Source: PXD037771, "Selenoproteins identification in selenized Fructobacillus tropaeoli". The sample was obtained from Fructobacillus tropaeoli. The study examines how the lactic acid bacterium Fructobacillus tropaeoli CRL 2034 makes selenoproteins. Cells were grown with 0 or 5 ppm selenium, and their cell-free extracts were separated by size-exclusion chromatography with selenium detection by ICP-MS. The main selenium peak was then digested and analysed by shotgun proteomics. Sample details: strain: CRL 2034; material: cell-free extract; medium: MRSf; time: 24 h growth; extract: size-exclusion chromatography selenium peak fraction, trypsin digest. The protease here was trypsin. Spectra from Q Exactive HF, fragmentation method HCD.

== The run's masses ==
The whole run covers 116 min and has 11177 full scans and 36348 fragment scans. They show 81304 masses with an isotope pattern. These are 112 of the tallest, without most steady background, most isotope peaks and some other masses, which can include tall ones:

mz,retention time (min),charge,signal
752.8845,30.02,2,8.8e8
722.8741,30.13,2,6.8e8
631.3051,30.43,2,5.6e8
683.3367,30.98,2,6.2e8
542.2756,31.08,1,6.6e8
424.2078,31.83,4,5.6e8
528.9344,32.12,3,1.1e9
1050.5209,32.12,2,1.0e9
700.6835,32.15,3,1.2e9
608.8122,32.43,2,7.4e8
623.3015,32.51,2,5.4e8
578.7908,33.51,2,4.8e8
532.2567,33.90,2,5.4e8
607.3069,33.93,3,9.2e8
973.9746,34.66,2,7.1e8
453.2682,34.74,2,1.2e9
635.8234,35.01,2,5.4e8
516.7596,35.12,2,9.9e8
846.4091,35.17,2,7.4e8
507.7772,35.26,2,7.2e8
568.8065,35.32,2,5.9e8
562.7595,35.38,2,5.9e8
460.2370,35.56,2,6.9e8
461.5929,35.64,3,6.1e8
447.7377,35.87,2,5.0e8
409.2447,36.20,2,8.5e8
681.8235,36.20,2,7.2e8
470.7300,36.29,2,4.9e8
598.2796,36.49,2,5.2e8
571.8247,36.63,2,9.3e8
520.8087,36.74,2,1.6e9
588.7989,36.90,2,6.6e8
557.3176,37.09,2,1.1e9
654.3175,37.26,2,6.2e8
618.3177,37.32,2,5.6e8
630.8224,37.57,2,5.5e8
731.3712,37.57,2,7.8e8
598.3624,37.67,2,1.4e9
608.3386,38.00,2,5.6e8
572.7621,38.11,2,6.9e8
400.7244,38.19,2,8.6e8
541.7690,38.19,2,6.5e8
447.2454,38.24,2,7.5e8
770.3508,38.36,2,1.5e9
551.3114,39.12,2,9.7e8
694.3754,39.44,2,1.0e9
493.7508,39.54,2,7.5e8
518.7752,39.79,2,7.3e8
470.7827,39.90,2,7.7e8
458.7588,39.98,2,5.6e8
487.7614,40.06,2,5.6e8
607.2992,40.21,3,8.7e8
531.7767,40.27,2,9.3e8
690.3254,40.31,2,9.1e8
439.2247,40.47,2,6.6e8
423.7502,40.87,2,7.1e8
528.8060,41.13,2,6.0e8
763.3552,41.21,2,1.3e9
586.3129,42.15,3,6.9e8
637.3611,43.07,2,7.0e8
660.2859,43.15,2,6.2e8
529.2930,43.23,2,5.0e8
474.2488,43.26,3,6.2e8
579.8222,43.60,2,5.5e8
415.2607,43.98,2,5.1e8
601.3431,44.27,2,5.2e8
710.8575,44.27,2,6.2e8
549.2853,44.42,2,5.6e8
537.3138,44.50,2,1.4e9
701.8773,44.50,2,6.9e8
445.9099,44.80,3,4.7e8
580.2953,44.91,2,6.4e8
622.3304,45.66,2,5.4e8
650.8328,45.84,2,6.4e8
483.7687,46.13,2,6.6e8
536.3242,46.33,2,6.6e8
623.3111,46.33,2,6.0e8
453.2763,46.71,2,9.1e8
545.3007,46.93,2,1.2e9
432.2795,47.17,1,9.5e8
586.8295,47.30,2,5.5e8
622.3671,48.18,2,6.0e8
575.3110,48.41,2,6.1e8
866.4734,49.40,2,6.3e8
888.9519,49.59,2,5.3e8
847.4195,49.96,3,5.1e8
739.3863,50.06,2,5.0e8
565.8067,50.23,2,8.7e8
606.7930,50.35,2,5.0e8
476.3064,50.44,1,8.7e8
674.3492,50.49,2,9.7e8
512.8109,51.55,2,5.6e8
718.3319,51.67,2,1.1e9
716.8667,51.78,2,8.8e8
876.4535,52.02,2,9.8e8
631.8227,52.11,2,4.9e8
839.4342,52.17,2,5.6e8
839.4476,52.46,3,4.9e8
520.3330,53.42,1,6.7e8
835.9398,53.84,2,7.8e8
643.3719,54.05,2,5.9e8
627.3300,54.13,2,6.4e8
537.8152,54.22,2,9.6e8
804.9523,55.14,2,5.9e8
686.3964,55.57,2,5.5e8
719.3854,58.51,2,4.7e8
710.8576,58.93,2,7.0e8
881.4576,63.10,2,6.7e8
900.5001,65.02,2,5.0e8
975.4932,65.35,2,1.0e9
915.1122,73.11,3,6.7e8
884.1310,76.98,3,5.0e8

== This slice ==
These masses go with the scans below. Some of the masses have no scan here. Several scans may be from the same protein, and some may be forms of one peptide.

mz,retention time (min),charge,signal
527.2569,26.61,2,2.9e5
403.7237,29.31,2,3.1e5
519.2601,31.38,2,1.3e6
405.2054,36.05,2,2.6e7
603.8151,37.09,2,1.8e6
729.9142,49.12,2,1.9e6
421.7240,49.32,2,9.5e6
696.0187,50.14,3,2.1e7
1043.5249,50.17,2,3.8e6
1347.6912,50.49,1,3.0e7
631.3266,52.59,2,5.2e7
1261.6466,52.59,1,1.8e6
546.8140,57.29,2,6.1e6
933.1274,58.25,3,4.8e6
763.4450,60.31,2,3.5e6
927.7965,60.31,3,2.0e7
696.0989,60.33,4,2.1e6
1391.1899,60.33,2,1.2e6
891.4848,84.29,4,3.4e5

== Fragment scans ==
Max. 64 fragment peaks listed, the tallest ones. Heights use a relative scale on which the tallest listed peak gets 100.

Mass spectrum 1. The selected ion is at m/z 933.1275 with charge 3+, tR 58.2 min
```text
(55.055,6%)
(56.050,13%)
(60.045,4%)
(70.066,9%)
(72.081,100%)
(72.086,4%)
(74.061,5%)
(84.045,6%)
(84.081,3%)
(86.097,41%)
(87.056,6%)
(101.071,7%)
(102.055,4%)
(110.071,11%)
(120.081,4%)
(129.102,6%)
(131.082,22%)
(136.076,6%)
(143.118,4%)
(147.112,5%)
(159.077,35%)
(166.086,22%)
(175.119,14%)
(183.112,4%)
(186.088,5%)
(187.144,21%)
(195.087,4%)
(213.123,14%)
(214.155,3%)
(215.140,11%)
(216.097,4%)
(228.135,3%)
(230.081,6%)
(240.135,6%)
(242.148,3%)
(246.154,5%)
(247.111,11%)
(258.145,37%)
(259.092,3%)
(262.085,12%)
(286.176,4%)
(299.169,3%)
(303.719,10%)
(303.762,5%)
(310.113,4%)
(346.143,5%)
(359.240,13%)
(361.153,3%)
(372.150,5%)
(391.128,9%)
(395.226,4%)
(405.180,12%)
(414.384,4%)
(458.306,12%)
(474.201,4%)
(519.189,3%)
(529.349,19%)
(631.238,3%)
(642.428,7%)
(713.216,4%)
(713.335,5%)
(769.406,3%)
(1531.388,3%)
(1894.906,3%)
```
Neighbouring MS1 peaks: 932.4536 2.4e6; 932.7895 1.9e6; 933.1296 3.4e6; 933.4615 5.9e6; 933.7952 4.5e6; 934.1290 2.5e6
Fragment ions:
y1 +R 175.119
y2 +A 246.154
y3 +L 359.240
y4 +V 458.306
y5 +A 529.349
y6 +L 642.428
b2 +SA 159.077
b3 +V 258.145
b4 +M[+15.9949] 405.180
b3-H2O 240.135
b6-NH3 631.238
a1 60.045
a2 131.082
internal LT-CO 187.144
internal GH 195.087
internal QI-CO 214.155
internal LT 215.140
internal IN 228.135
internal QI 242.148
internal VM[+15.9949] 247.111
internal EE 259.092
internal M[+15.9949]N 262.085
internal GHD 310.113
internal VM[+15.9949]N 361.153
internal NEQ 372.150
internal M[+15.9949]NE 391.128
internal M[+15.9949]NEQ 519.189
imm(V) 72.081
imm(T) 74.061
imm(E-H2O) 84.045
imm(L/I) 86.097
imm(N) 87.056
imm(Q) 101.071
imm(E) 102.055
imm(H) 110.071
Leading candidate: SAVM[+15.9949]NEQINLGHDLTEEEELAVLAR (0.90)
Protein: GatB/Yqey domain-containing protein (FTRO_0011120, A0A3F3HBC8)

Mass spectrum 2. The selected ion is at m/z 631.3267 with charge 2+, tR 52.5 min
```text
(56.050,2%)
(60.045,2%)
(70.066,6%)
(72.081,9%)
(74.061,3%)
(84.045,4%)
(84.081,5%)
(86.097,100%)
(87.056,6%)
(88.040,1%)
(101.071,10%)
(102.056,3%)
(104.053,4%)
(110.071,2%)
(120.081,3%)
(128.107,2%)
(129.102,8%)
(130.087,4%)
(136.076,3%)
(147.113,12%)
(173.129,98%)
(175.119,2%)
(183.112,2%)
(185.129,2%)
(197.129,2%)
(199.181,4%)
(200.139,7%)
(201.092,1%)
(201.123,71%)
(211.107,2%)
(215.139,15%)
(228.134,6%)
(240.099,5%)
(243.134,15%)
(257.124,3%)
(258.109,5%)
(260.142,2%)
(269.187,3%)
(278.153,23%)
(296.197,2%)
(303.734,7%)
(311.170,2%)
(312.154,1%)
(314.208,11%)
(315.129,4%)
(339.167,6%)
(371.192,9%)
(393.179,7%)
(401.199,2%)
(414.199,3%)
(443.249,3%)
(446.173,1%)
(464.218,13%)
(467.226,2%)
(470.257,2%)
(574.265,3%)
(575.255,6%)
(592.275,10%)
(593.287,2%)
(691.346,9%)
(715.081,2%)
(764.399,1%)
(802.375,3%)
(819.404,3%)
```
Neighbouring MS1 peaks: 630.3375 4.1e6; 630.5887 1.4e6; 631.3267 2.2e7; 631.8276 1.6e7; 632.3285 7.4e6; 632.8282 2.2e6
Fragment ions:
y1 +K 147.113
y2 +M 278.153
y3 +D 393.179
y4 +A 464.218
y5 +Q 592.275
y6 +V 691.346
y7 +Q 819.404
b2 +SL 201.123
b3 +L 314.208
b4 +E 443.249
y1-H2O 129.102
y1-NH3 130.087
y2-H2O 260.142
y5-H2O 574.265
y5-NH3 575.255
y7-NH3 802.375
y7-H2O^2 401.199
b2-H2O 183.112
b3-H2O 296.197
a1 60.045
a2 173.129
internal QV-CO 200.139
internal LE-CO 215.139
internal QV 228.134
internal EQ-H2O 240.099
internal LE 243.134
internal EQ 258.109
internal QAD 315.129
internal LEQ 371.192
internal VQAD 414.199
internal QADM 446.173
imm(V) 72.081
imm(E-H2O) 84.045
imm(K-NH3) 84.081
imm(L/I) 86.097
imm(D) 88.040
imm(Q) 101.071
imm(E) 102.056
imm(M) 104.053
Leading candidate: SLLEQVQADMK (0.99)
Protein: GatB/Yqey domain-containing protein (FTRO_0011120, A0A3F3HBC8)

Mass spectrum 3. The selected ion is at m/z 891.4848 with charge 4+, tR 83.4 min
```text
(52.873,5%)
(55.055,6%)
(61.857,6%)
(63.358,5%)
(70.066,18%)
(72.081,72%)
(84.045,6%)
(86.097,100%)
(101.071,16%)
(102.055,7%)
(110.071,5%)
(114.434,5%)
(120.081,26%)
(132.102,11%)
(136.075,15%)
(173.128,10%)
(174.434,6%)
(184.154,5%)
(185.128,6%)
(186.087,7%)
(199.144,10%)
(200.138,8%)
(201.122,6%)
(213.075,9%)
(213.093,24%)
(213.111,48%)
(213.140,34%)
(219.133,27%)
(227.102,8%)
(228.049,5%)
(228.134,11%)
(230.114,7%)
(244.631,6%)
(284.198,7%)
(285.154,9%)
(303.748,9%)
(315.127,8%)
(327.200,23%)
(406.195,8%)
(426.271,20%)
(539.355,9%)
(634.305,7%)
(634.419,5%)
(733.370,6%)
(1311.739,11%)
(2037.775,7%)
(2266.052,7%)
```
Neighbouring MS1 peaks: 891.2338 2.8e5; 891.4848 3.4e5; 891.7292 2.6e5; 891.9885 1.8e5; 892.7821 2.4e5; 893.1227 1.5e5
Fragment ions: -
Leading candidate: no reliable match

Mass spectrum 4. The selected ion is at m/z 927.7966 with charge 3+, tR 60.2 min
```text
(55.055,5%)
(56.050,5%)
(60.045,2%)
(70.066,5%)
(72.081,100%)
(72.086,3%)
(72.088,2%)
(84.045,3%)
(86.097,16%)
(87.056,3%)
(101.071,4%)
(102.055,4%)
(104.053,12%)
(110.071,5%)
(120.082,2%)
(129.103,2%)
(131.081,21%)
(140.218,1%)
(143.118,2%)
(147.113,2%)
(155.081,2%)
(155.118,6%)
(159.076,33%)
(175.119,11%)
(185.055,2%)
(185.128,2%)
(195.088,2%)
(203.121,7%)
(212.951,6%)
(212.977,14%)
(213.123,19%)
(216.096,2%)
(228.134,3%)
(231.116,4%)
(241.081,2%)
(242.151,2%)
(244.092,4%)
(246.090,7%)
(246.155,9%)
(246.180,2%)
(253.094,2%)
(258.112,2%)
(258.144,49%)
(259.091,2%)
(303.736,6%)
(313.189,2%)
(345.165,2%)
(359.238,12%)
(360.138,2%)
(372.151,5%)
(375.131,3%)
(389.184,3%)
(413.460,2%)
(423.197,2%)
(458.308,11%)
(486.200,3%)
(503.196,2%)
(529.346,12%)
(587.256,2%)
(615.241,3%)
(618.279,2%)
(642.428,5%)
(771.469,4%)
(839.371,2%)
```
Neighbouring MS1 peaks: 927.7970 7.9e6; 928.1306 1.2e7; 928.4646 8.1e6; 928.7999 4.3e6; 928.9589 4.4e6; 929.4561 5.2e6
Relative to scan 1, this peptide measures about 15.99 Da lighter. The peaks in common include that scan's b2, b3, y1, y2, y3, y4, y5 and y6. Moved by the same mass: scan 1's b4 to 389.184.
Fragment ions:
y1 +R 175.119
y2 +A 246.155
y3 +L 359.238
y4 +V 458.308
y5 +A 529.346
y6 +L 642.428
y7 +E 771.469
b2 +SA 159.076
b3 +V 258.144
b4 +M 389.184
b5-NH3 486.200
b6-NH3 615.241
a1 60.045
a2 131.081
internal LA 185.128
internal GH 195.088
internal VM-CO 203.121
internal NE-CO 216.096
internal IN 228.134
internal VM 231.116
internal EE-H2O 241.081
internal QI 242.151
internal NE 244.092
internal MN 246.090
internal HD 253.094
internal EE 259.091
internal TEE 360.138
internal NEQ 372.151
internal MNE 375.131
internal LGHD 423.197
imm(V) 72.081
imm(E-H2O) 84.045
imm(L/I) 86.097
imm(N) 87.056
imm(Q) 101.071
imm(E) 102.055
imm(M) 104.053
imm(H) 110.071
Leading candidate: SAVMNEQINLGHDLTEEEELAVLAR (0.90)
Protein: GatB/Yqey domain-containing protein (FTRO_0011120, A0A3F3HBC8)

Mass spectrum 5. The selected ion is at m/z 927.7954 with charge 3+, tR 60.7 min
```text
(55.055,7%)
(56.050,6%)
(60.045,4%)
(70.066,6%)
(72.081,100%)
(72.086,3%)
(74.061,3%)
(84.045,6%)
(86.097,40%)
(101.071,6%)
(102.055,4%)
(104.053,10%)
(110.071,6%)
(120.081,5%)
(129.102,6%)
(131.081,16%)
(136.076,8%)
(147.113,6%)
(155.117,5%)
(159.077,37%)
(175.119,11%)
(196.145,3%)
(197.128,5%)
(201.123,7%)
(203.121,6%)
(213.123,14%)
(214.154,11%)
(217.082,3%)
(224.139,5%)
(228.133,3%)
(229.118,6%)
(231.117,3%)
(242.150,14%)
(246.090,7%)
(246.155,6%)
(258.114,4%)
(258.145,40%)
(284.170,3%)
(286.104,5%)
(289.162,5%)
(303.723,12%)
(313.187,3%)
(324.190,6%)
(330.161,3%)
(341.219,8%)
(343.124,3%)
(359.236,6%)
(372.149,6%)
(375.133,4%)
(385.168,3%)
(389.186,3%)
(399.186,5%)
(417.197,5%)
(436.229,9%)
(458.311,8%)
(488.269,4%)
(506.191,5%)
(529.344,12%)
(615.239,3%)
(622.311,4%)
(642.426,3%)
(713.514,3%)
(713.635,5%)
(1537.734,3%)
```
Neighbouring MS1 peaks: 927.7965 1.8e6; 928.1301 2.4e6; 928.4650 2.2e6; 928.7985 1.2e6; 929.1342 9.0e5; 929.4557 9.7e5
Same precursor as scan 4 and at about the same time. Shared peaks include that scan's b3, b4, y1, y2, y3, y4, y5 and y6.
Fragment ions:
y1 +R 175.119
y2 +A 246.155
y3 +L 359.236
y4 +V 458.311
y5 +A 529.344
y6 +L 642.426
b2 +SA 159.077
b3 +V 258.145
b4 +M 389.186
b6-NH3 615.239
a1 60.045
a2 131.081
internal DL-CO 201.123
internal VM-CO 203.121
internal QI-CO 214.154
internal IN 228.133
internal DL 229.118
internal VM 231.117
internal QI 242.150
internal MN 246.090
internal INL 341.219
internal NEQ 372.149
internal MNE 375.133
imm(V) 72.081
imm(T) 74.061
imm(E-H2O) 84.045
imm(L/I) 86.097
imm(Q) 101.071
imm(E) 102.055
imm(M) 104.053
imm(H) 110.071
Leading candidate: SAVMNEQINLGHDLTEEEELAVLAR (0.90)
Protein: GatB/Yqey domain-containing protein (FTRO_0011120, A0A3F3HBC8)

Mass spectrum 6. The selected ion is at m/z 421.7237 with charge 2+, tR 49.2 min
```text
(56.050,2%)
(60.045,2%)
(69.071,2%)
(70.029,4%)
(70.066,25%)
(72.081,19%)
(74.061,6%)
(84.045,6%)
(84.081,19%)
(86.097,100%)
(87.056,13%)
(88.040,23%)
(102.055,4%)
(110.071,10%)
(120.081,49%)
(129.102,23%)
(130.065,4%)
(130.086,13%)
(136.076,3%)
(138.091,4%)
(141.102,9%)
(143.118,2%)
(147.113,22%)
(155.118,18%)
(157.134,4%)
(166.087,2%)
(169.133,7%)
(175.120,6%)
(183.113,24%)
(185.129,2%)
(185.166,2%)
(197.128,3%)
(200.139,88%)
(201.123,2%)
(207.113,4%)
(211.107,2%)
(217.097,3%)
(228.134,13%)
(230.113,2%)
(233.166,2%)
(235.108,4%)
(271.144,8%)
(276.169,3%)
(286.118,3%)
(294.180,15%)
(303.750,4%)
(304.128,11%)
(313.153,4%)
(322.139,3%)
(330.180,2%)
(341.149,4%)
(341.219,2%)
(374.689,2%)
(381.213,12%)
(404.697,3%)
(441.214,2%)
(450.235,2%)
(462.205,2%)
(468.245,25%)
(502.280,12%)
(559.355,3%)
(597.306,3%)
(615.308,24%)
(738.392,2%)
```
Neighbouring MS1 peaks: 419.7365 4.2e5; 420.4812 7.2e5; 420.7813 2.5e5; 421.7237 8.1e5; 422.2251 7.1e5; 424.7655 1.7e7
Fragment ions:
y1 +K 147.113
y2 +F 294.180
y3 +S 381.213
y4 +S 468.245
y5 +F 615.308
b2 +NL 228.134
y1-H2O 129.102
y1-NH3 130.086
y2-H2O 276.169
y4-H2O 450.235
y5-H2O 597.306
b2-NH3 211.107
a1 87.056
a2 200.139
internal FS-CO 207.113
internal FS-H2O 217.097
internal FS 235.108
internal FSS-H2O 304.128
internal FSS 322.139
imm(S) 60.045
imm(K-NH3) 84.081
imm(L/I) 86.097
imm(F) 120.081
Leading candidate: NLFSSFK (0.99)
Protein: Phosphotransferase system cellobiose-specific component IIC (CelB) (R53137_KAKDMLNK_00778, A0ABN9YW20)

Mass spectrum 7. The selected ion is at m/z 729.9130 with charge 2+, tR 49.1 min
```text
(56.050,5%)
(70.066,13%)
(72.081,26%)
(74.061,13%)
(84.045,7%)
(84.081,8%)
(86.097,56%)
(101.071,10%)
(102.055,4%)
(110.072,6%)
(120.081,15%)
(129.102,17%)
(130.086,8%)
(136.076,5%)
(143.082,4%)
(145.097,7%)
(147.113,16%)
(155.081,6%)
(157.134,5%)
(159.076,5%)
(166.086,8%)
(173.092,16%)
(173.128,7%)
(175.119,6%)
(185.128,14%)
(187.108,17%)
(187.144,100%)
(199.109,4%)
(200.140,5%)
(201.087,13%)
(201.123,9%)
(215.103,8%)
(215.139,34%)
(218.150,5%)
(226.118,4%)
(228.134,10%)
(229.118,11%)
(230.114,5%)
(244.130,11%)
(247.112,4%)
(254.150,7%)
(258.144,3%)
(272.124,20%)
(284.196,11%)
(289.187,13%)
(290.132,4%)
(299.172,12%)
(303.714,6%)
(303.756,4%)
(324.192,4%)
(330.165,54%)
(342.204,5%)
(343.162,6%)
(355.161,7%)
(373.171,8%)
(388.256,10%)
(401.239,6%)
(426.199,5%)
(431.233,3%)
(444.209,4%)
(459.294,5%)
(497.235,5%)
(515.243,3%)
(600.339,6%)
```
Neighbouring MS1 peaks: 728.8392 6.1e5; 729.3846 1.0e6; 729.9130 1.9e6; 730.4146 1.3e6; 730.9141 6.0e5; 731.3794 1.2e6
Fragment ions:
y1 +K 147.113
y2 +A 218.150
y3 +A 289.187
y4 +V 388.256
y5 +A 459.294
b2 +TI 215.139
b3 +D 330.165
y1-H2O 129.102
y1-NH3 130.086
y2-H2O 200.140
y2-NH3 201.123
a1 74.061
a2 187.144
internal AA 143.082
internal LA-CO 157.134
internal GT 159.076
internal LA 185.128
internal DV-CO 187.108
internal DV 215.103
internal SGV-H2O 226.118
internal ID 229.118
internal SGV 244.130
internal VGT 258.144
internal DVG 272.124
internal VLA 284.196
internal DVGT 373.171
imm(V) 72.081
imm(K-NH3) 84.081
imm(L/I) 86.097
Leading candidate: TIDVGTGSGVLAVAAK (0.90)
Protein: Ribosomal protein L11 methyltransferase (prmA, A0ABM9MSK4)

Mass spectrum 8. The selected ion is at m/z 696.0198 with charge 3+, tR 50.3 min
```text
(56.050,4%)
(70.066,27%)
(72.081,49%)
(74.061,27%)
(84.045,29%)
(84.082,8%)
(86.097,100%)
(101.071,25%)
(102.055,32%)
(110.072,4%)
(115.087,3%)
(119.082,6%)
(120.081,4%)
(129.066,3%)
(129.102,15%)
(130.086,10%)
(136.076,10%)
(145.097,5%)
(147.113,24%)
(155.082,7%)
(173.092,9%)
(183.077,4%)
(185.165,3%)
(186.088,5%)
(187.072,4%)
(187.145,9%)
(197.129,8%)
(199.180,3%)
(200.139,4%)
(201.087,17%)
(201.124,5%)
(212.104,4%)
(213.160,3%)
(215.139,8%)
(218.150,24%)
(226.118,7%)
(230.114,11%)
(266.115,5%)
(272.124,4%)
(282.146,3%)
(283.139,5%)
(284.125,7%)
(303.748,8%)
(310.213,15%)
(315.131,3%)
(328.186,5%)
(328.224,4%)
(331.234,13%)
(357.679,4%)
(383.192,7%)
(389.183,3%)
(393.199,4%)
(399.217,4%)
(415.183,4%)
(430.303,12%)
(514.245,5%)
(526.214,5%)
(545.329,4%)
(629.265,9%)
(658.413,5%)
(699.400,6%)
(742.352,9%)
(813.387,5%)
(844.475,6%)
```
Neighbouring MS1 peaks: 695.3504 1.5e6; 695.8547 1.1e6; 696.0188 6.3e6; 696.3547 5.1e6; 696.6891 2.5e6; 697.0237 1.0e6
Fragment ions:
y1 +K 147.113
y1^2 74.061
y2 +A 218.150
y3 +L 331.234
y4 +V 430.303
y5 +D 545.329
y6 +L 658.413
y8 +GE 844.475
b2 +AG 129.066
b4 +NR 399.217
b5 +D 514.245
b6 +D 629.265
b6^2 315.131
b7 +L 742.352
b8 +A 813.387
y1-H2O 129.102
y1-NH3 130.086
y2-H2O 200.139
y2-NH3 201.124
a2 101.071
internal AT-CO 145.097
internal AT-H2O 155.082
internal AT 173.092
internal AE-H2O 183.077
internal VL-CO 185.165
internal QG 186.088
internal GE 187.072
internal AE 201.087
internal TQ-H2O 212.104
internal VL 213.160
internal TQ 230.114
internal AEA 272.124
internal LDV 328.186
internal DDLA 415.183
imm(V) 72.081
imm(E-H2O) 84.045
imm(K-NH3) 84.082
imm(L/I) 86.097
imm(E) 102.055
Leading candidate: AGNRDDLAEATQGELDVLAK (0.99)
Protein: GatB/Yqey domain-containing protein (FTRO_0011120, A0A3F3HBC8)

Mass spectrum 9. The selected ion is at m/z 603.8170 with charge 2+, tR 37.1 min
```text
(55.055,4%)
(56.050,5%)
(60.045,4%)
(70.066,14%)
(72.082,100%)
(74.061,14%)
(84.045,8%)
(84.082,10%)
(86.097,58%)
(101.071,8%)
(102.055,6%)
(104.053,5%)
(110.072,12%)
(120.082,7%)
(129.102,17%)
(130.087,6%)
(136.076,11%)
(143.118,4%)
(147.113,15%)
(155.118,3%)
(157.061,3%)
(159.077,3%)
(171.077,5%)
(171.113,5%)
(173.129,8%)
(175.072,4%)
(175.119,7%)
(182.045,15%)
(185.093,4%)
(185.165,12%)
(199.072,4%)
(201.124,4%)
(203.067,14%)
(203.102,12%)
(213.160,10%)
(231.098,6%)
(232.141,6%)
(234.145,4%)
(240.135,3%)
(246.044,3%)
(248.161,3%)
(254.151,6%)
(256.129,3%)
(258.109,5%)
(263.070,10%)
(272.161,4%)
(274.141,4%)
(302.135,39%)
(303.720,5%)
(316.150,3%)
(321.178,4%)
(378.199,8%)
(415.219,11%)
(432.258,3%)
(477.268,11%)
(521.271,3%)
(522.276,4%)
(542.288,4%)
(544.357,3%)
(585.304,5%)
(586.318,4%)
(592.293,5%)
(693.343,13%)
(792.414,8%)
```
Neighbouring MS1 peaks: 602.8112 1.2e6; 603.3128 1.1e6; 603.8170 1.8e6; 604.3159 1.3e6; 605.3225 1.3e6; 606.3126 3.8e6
Fragment ions:
y1 +K 147.113
y2 +S 234.145
y3 +S 321.178
y4 +G 378.199
y5 +V 477.268
y6 +D 592.293
y7 +T 693.343
y8 +V 792.414
b2 +SD 203.067
b3 +V 302.135
b4 +L 415.219
y1-H2O 129.102
y1-NH3 130.087
a1 60.045
a2 175.072
a3 274.141
internal VT-CO 173.129
internal VL-CO 185.165
internal VT 201.124
internal VL 213.160
internal VTD 316.150
imm(V) 72.082
imm(T) 74.061
imm(K-NH3) 84.082
imm(L/I) 86.097
Leading candidate: SDVLVTDVGSSK (0.99)
Protein: Prephenate dehydrogenase (FTRO_0031910, A0A3F3HEI8)

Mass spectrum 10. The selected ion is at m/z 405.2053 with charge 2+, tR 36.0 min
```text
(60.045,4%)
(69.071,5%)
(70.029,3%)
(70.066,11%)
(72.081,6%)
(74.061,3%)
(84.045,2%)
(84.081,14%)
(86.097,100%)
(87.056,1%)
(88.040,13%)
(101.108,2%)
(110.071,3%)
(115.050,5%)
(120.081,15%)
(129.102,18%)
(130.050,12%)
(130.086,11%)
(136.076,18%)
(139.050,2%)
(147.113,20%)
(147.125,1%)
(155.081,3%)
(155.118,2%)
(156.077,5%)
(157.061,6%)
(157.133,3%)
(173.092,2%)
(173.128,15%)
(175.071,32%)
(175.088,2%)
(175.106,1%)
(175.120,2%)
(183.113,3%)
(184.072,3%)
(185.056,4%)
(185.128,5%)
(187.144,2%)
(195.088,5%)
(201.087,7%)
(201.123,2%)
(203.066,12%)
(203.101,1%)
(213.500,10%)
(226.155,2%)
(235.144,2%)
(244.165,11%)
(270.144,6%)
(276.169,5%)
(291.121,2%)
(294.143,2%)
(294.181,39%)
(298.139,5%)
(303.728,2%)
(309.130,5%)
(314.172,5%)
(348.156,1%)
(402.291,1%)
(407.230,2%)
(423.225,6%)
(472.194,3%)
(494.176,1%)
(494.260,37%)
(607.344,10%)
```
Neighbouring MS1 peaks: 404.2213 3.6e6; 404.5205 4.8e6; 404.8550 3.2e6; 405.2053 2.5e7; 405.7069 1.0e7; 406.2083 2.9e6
Fragment ions:
y1 +K 147.113
y2 +F 294.181
y3 +E 423.225
y4 +A 494.260
y5 +I 607.344
b2 +DS 203.066
y1-H2O 129.102
y1-NH3 130.086
y2-H2O 276.169
b2-H2O 185.056
b3-H2O 298.139
a1 88.040
a2 175.071
internal IA-CO 157.133
internal AE-CO 173.092
internal SI-CO 173.128
internal SI-H2O 183.113
internal IA 185.128
internal AE 201.087
internal SI 201.123
internal IAE 314.172
internal AEF 348.156
imm(S) 60.045
imm(E-H2O) 84.045
imm(K-NH3) 84.081
imm(L/I) 86.097
imm(K) 101.108
imm(F) 120.081
Leading candidate: DSIAEFK (0.99)
Protein: GatB/Yqey domain-containing protein (FTRO_0011120, A0A3F3HBC8)

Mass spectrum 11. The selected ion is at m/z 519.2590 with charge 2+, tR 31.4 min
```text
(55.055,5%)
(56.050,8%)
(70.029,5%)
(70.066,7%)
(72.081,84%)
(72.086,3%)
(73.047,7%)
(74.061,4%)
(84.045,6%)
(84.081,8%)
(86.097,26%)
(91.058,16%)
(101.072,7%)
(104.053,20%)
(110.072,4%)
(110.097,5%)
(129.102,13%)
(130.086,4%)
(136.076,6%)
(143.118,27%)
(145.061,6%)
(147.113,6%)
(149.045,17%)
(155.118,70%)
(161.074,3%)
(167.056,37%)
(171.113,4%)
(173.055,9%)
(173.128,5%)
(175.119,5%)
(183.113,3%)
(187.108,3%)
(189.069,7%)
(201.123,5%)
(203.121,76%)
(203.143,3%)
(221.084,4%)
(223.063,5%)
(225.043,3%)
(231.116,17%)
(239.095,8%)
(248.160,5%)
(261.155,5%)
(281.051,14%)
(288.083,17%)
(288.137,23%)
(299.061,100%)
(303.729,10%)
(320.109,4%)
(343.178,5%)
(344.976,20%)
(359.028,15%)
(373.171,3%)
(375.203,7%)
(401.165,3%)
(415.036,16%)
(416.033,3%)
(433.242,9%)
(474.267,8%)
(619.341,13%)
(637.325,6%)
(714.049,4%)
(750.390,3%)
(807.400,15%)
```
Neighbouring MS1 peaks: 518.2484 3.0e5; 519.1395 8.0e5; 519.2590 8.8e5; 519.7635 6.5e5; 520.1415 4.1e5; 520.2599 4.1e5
Fragment ions:
y1 +K 147.113
y2 +T 248.160
y4 +GQ 433.242
y6 +VS 619.341
y8 +GM 807.400
b2 +VM 231.116
b3 +G 288.137
y1-H2O 129.102
y1-NH3 130.086
b4-H2O 401.165
a2 203.121
internal MGM 320.109
imm(V) 72.081
imm(T) 74.061
imm(Q-NH3) 84.045
imm(K-NH3) 84.081
imm(Q) 101.072
imm(M) 104.053
Leading candidate: VMGMVSGQTK (0.99)
Protein: GatB/Yqey domain-containing protein (FTRO_0011120, A0A3F3HBC8)

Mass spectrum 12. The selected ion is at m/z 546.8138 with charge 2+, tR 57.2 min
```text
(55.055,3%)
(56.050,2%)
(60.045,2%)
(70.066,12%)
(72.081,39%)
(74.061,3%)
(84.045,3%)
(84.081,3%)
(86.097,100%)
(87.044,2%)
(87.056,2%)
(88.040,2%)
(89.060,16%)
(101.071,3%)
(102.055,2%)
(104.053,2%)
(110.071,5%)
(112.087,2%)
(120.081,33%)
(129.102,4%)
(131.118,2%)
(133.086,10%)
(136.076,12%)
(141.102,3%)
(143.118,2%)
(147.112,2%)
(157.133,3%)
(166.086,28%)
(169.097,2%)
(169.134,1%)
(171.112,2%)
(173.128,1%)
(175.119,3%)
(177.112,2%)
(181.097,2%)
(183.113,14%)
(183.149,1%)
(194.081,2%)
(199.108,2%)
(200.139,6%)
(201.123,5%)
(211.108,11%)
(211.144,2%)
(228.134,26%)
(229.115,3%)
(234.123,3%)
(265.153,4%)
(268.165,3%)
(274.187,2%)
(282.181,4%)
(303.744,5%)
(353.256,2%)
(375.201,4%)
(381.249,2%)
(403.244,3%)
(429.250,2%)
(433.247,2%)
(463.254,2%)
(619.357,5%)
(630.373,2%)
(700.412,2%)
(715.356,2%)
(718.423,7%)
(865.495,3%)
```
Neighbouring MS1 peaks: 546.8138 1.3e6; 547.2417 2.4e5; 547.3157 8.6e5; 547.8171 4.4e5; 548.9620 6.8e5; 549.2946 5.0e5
Fragment ions:
y1 +F 166.086
y2 +V 265.153
y4 +PT 463.254
y5 +R 619.357
y6 +V 718.423
y7 +F 865.495
y7^2 433.247
b2 +LN 228.134
b3 +F 375.201
b5 +VR 630.373
y6-H2O 700.412
b2-NH3 211.108
a2 200.139
internal PT-CO 171.112
internal TV-CO 173.128
internal PT-H2O 181.097
internal TV-H2O 183.113
internal PT 199.108
internal TV 201.123
internal FVR 403.244
imm(P) 70.066
imm(V) 72.081
imm(T) 74.061
imm(L/I) 86.097
imm(N) 87.056
imm(R-NH3) 112.087
imm(F) 120.081
Leading candidate: LNFVRPTVF (0.99)
Protein: Phosphotransferase system cellobiose-specific component IIC (CelB) (R53137_KAKDMLNK_00778, A0ABN9YW20)

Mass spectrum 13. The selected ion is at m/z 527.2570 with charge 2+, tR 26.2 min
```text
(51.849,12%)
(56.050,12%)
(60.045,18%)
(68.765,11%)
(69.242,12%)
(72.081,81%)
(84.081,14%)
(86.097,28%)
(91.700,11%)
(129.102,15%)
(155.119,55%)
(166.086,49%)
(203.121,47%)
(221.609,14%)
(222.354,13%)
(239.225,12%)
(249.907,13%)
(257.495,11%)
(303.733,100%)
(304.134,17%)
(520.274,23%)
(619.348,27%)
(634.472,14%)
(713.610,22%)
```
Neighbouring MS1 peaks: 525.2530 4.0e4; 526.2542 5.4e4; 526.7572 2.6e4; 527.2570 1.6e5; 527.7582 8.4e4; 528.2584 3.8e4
Fragment ions:
y5 520.274
y6 +V 619.348
b3 +VM[+15.9949]G 304.134
y1-H2O 129.102
imm(S) 60.045
imm(V) 72.081
imm(K-NH3) 84.081
Leading candidate: VM[+15.9949]GMVSGQTK (0.55); or VMGM[+15.9949]VSGQTK (0.30)
Protein: GatB/Yqey domain-containing protein (FTRO_0011120, A0A3F3HBC8)

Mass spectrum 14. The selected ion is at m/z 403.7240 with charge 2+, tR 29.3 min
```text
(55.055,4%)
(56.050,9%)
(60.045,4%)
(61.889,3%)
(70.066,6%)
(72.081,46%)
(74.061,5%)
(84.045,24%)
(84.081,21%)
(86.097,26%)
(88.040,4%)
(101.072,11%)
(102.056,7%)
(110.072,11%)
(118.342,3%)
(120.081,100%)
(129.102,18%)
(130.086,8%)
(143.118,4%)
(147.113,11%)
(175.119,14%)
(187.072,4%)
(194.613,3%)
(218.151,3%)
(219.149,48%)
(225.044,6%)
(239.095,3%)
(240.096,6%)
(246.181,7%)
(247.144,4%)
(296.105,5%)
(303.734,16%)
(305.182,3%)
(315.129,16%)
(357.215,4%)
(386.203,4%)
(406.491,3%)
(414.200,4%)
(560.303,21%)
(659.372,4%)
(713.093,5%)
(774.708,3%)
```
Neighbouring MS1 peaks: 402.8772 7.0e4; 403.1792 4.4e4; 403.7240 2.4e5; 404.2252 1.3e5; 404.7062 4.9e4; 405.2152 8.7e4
Fragment ions:
y1 +K 147.113
y2 +V 246.181
y5 +ADQ 560.303
y6 +V 659.372
b2 +FV 247.144
y1-H2O 129.102
y1-NH3 130.086
y3-NH3 357.215
a2 219.149
internal AD 187.072
internal ADQ 315.129
internal VADQ 414.200
imm(V) 72.081
imm(Q-NH3) 84.045
imm(K-NH3) 84.081
imm(D) 88.040
imm(Q) 101.072
imm(F) 120.081
Leading candidate: FVADQVK (0.90)
Protein: GatB/Yqey domain-containing protein (FTRO_0011120, A0A3F3HBC8)

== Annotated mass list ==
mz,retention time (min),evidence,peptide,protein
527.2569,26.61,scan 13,VM[+15.9949]GMVSGQTK (site uncertain),GatB/Yqey domain-containing protein (A0A3F3HBC8)
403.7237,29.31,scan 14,FVADQVK,GatB/Yqey domain-containing protein (A0A3F3HBC8)
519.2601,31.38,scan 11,VMGMVSGQTK,GatB/Yqey domain-containing protein (A0A3F3HBC8)
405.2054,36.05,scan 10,DSIAEFK,GatB/Yqey domain-containing protein (A0A3F3HBC8)
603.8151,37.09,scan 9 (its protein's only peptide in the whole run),SDVLVTDVGSSK,Prephenate dehydrogenase (A0A3F3HEI8) (rests on one peptide)
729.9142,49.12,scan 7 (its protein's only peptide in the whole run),TIDVGTGSGVLAVAAK,prmA (rests on one peptide)
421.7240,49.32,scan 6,NLFSSFK,Phosphotransferase system cellobiose-specific component IIC (CelB) (A0ABN9YW20)
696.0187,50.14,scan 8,AGNRDDLAEATQGELDVLAK,GatB/Yqey domain-containing protein (A0A3F3HBC8)
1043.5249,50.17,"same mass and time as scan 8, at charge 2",AGNRDDLAEATQGELDVLAK,GatB/Yqey domain-containing protein (A0A3F3HBC8)
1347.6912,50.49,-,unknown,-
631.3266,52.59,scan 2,SLLEQVQADMK,GatB/Yqey domain-containing protein (A0A3F3HBC8)
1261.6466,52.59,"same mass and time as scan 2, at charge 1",SLLEQVQADMK,GatB/Yqey domain-containing protein (A0A3F3HBC8)
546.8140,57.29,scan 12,LNFVRPTVF,Phosphotransferase system cellobiose-specific component IIC (CelB) (A0ABN9YW20)
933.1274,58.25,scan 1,SAVM[+15.9949]NEQINLGHDLTEEEELAVLAR,GatB/Yqey domain-containing protein (A0A3F3HBC8)
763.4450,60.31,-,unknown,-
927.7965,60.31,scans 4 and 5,SAVMNEQINLGHDLTEEEELAVLAR,GatB/Yqey domain-containing protein (A0A3F3HBC8)
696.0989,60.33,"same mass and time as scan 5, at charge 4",SAVMNEQINLGHDLTEEEELAVLAR,GatB/Yqey domain-containing protein (A0A3F3HBC8)
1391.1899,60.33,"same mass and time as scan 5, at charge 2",SAVMNEQINLGHDLTEEEELAVLAR,GatB/Yqey domain-containing protein (A0A3F3HBC8)
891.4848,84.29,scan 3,unknown,-

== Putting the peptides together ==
- Scans 1, 2, 4, 5, 8, 10, 11, 13 and 14: 6 peptides of GatB/Yqey domain-containing protein (FTRO_0011120, A0A3F3HBC8). These scans cover residues 2-12, 31-55, 62-88, 121-130 and 137-143 of its 148 residues.
- Scans 6 and 12: 2 peptides of Phosphotransferase system cellobiose-specific component IIC (CelB) (R53137_KAKDMLNK_00778, A0ABN9YW20). These scans cover residues 24-30 and 345-353 of its 405 residues.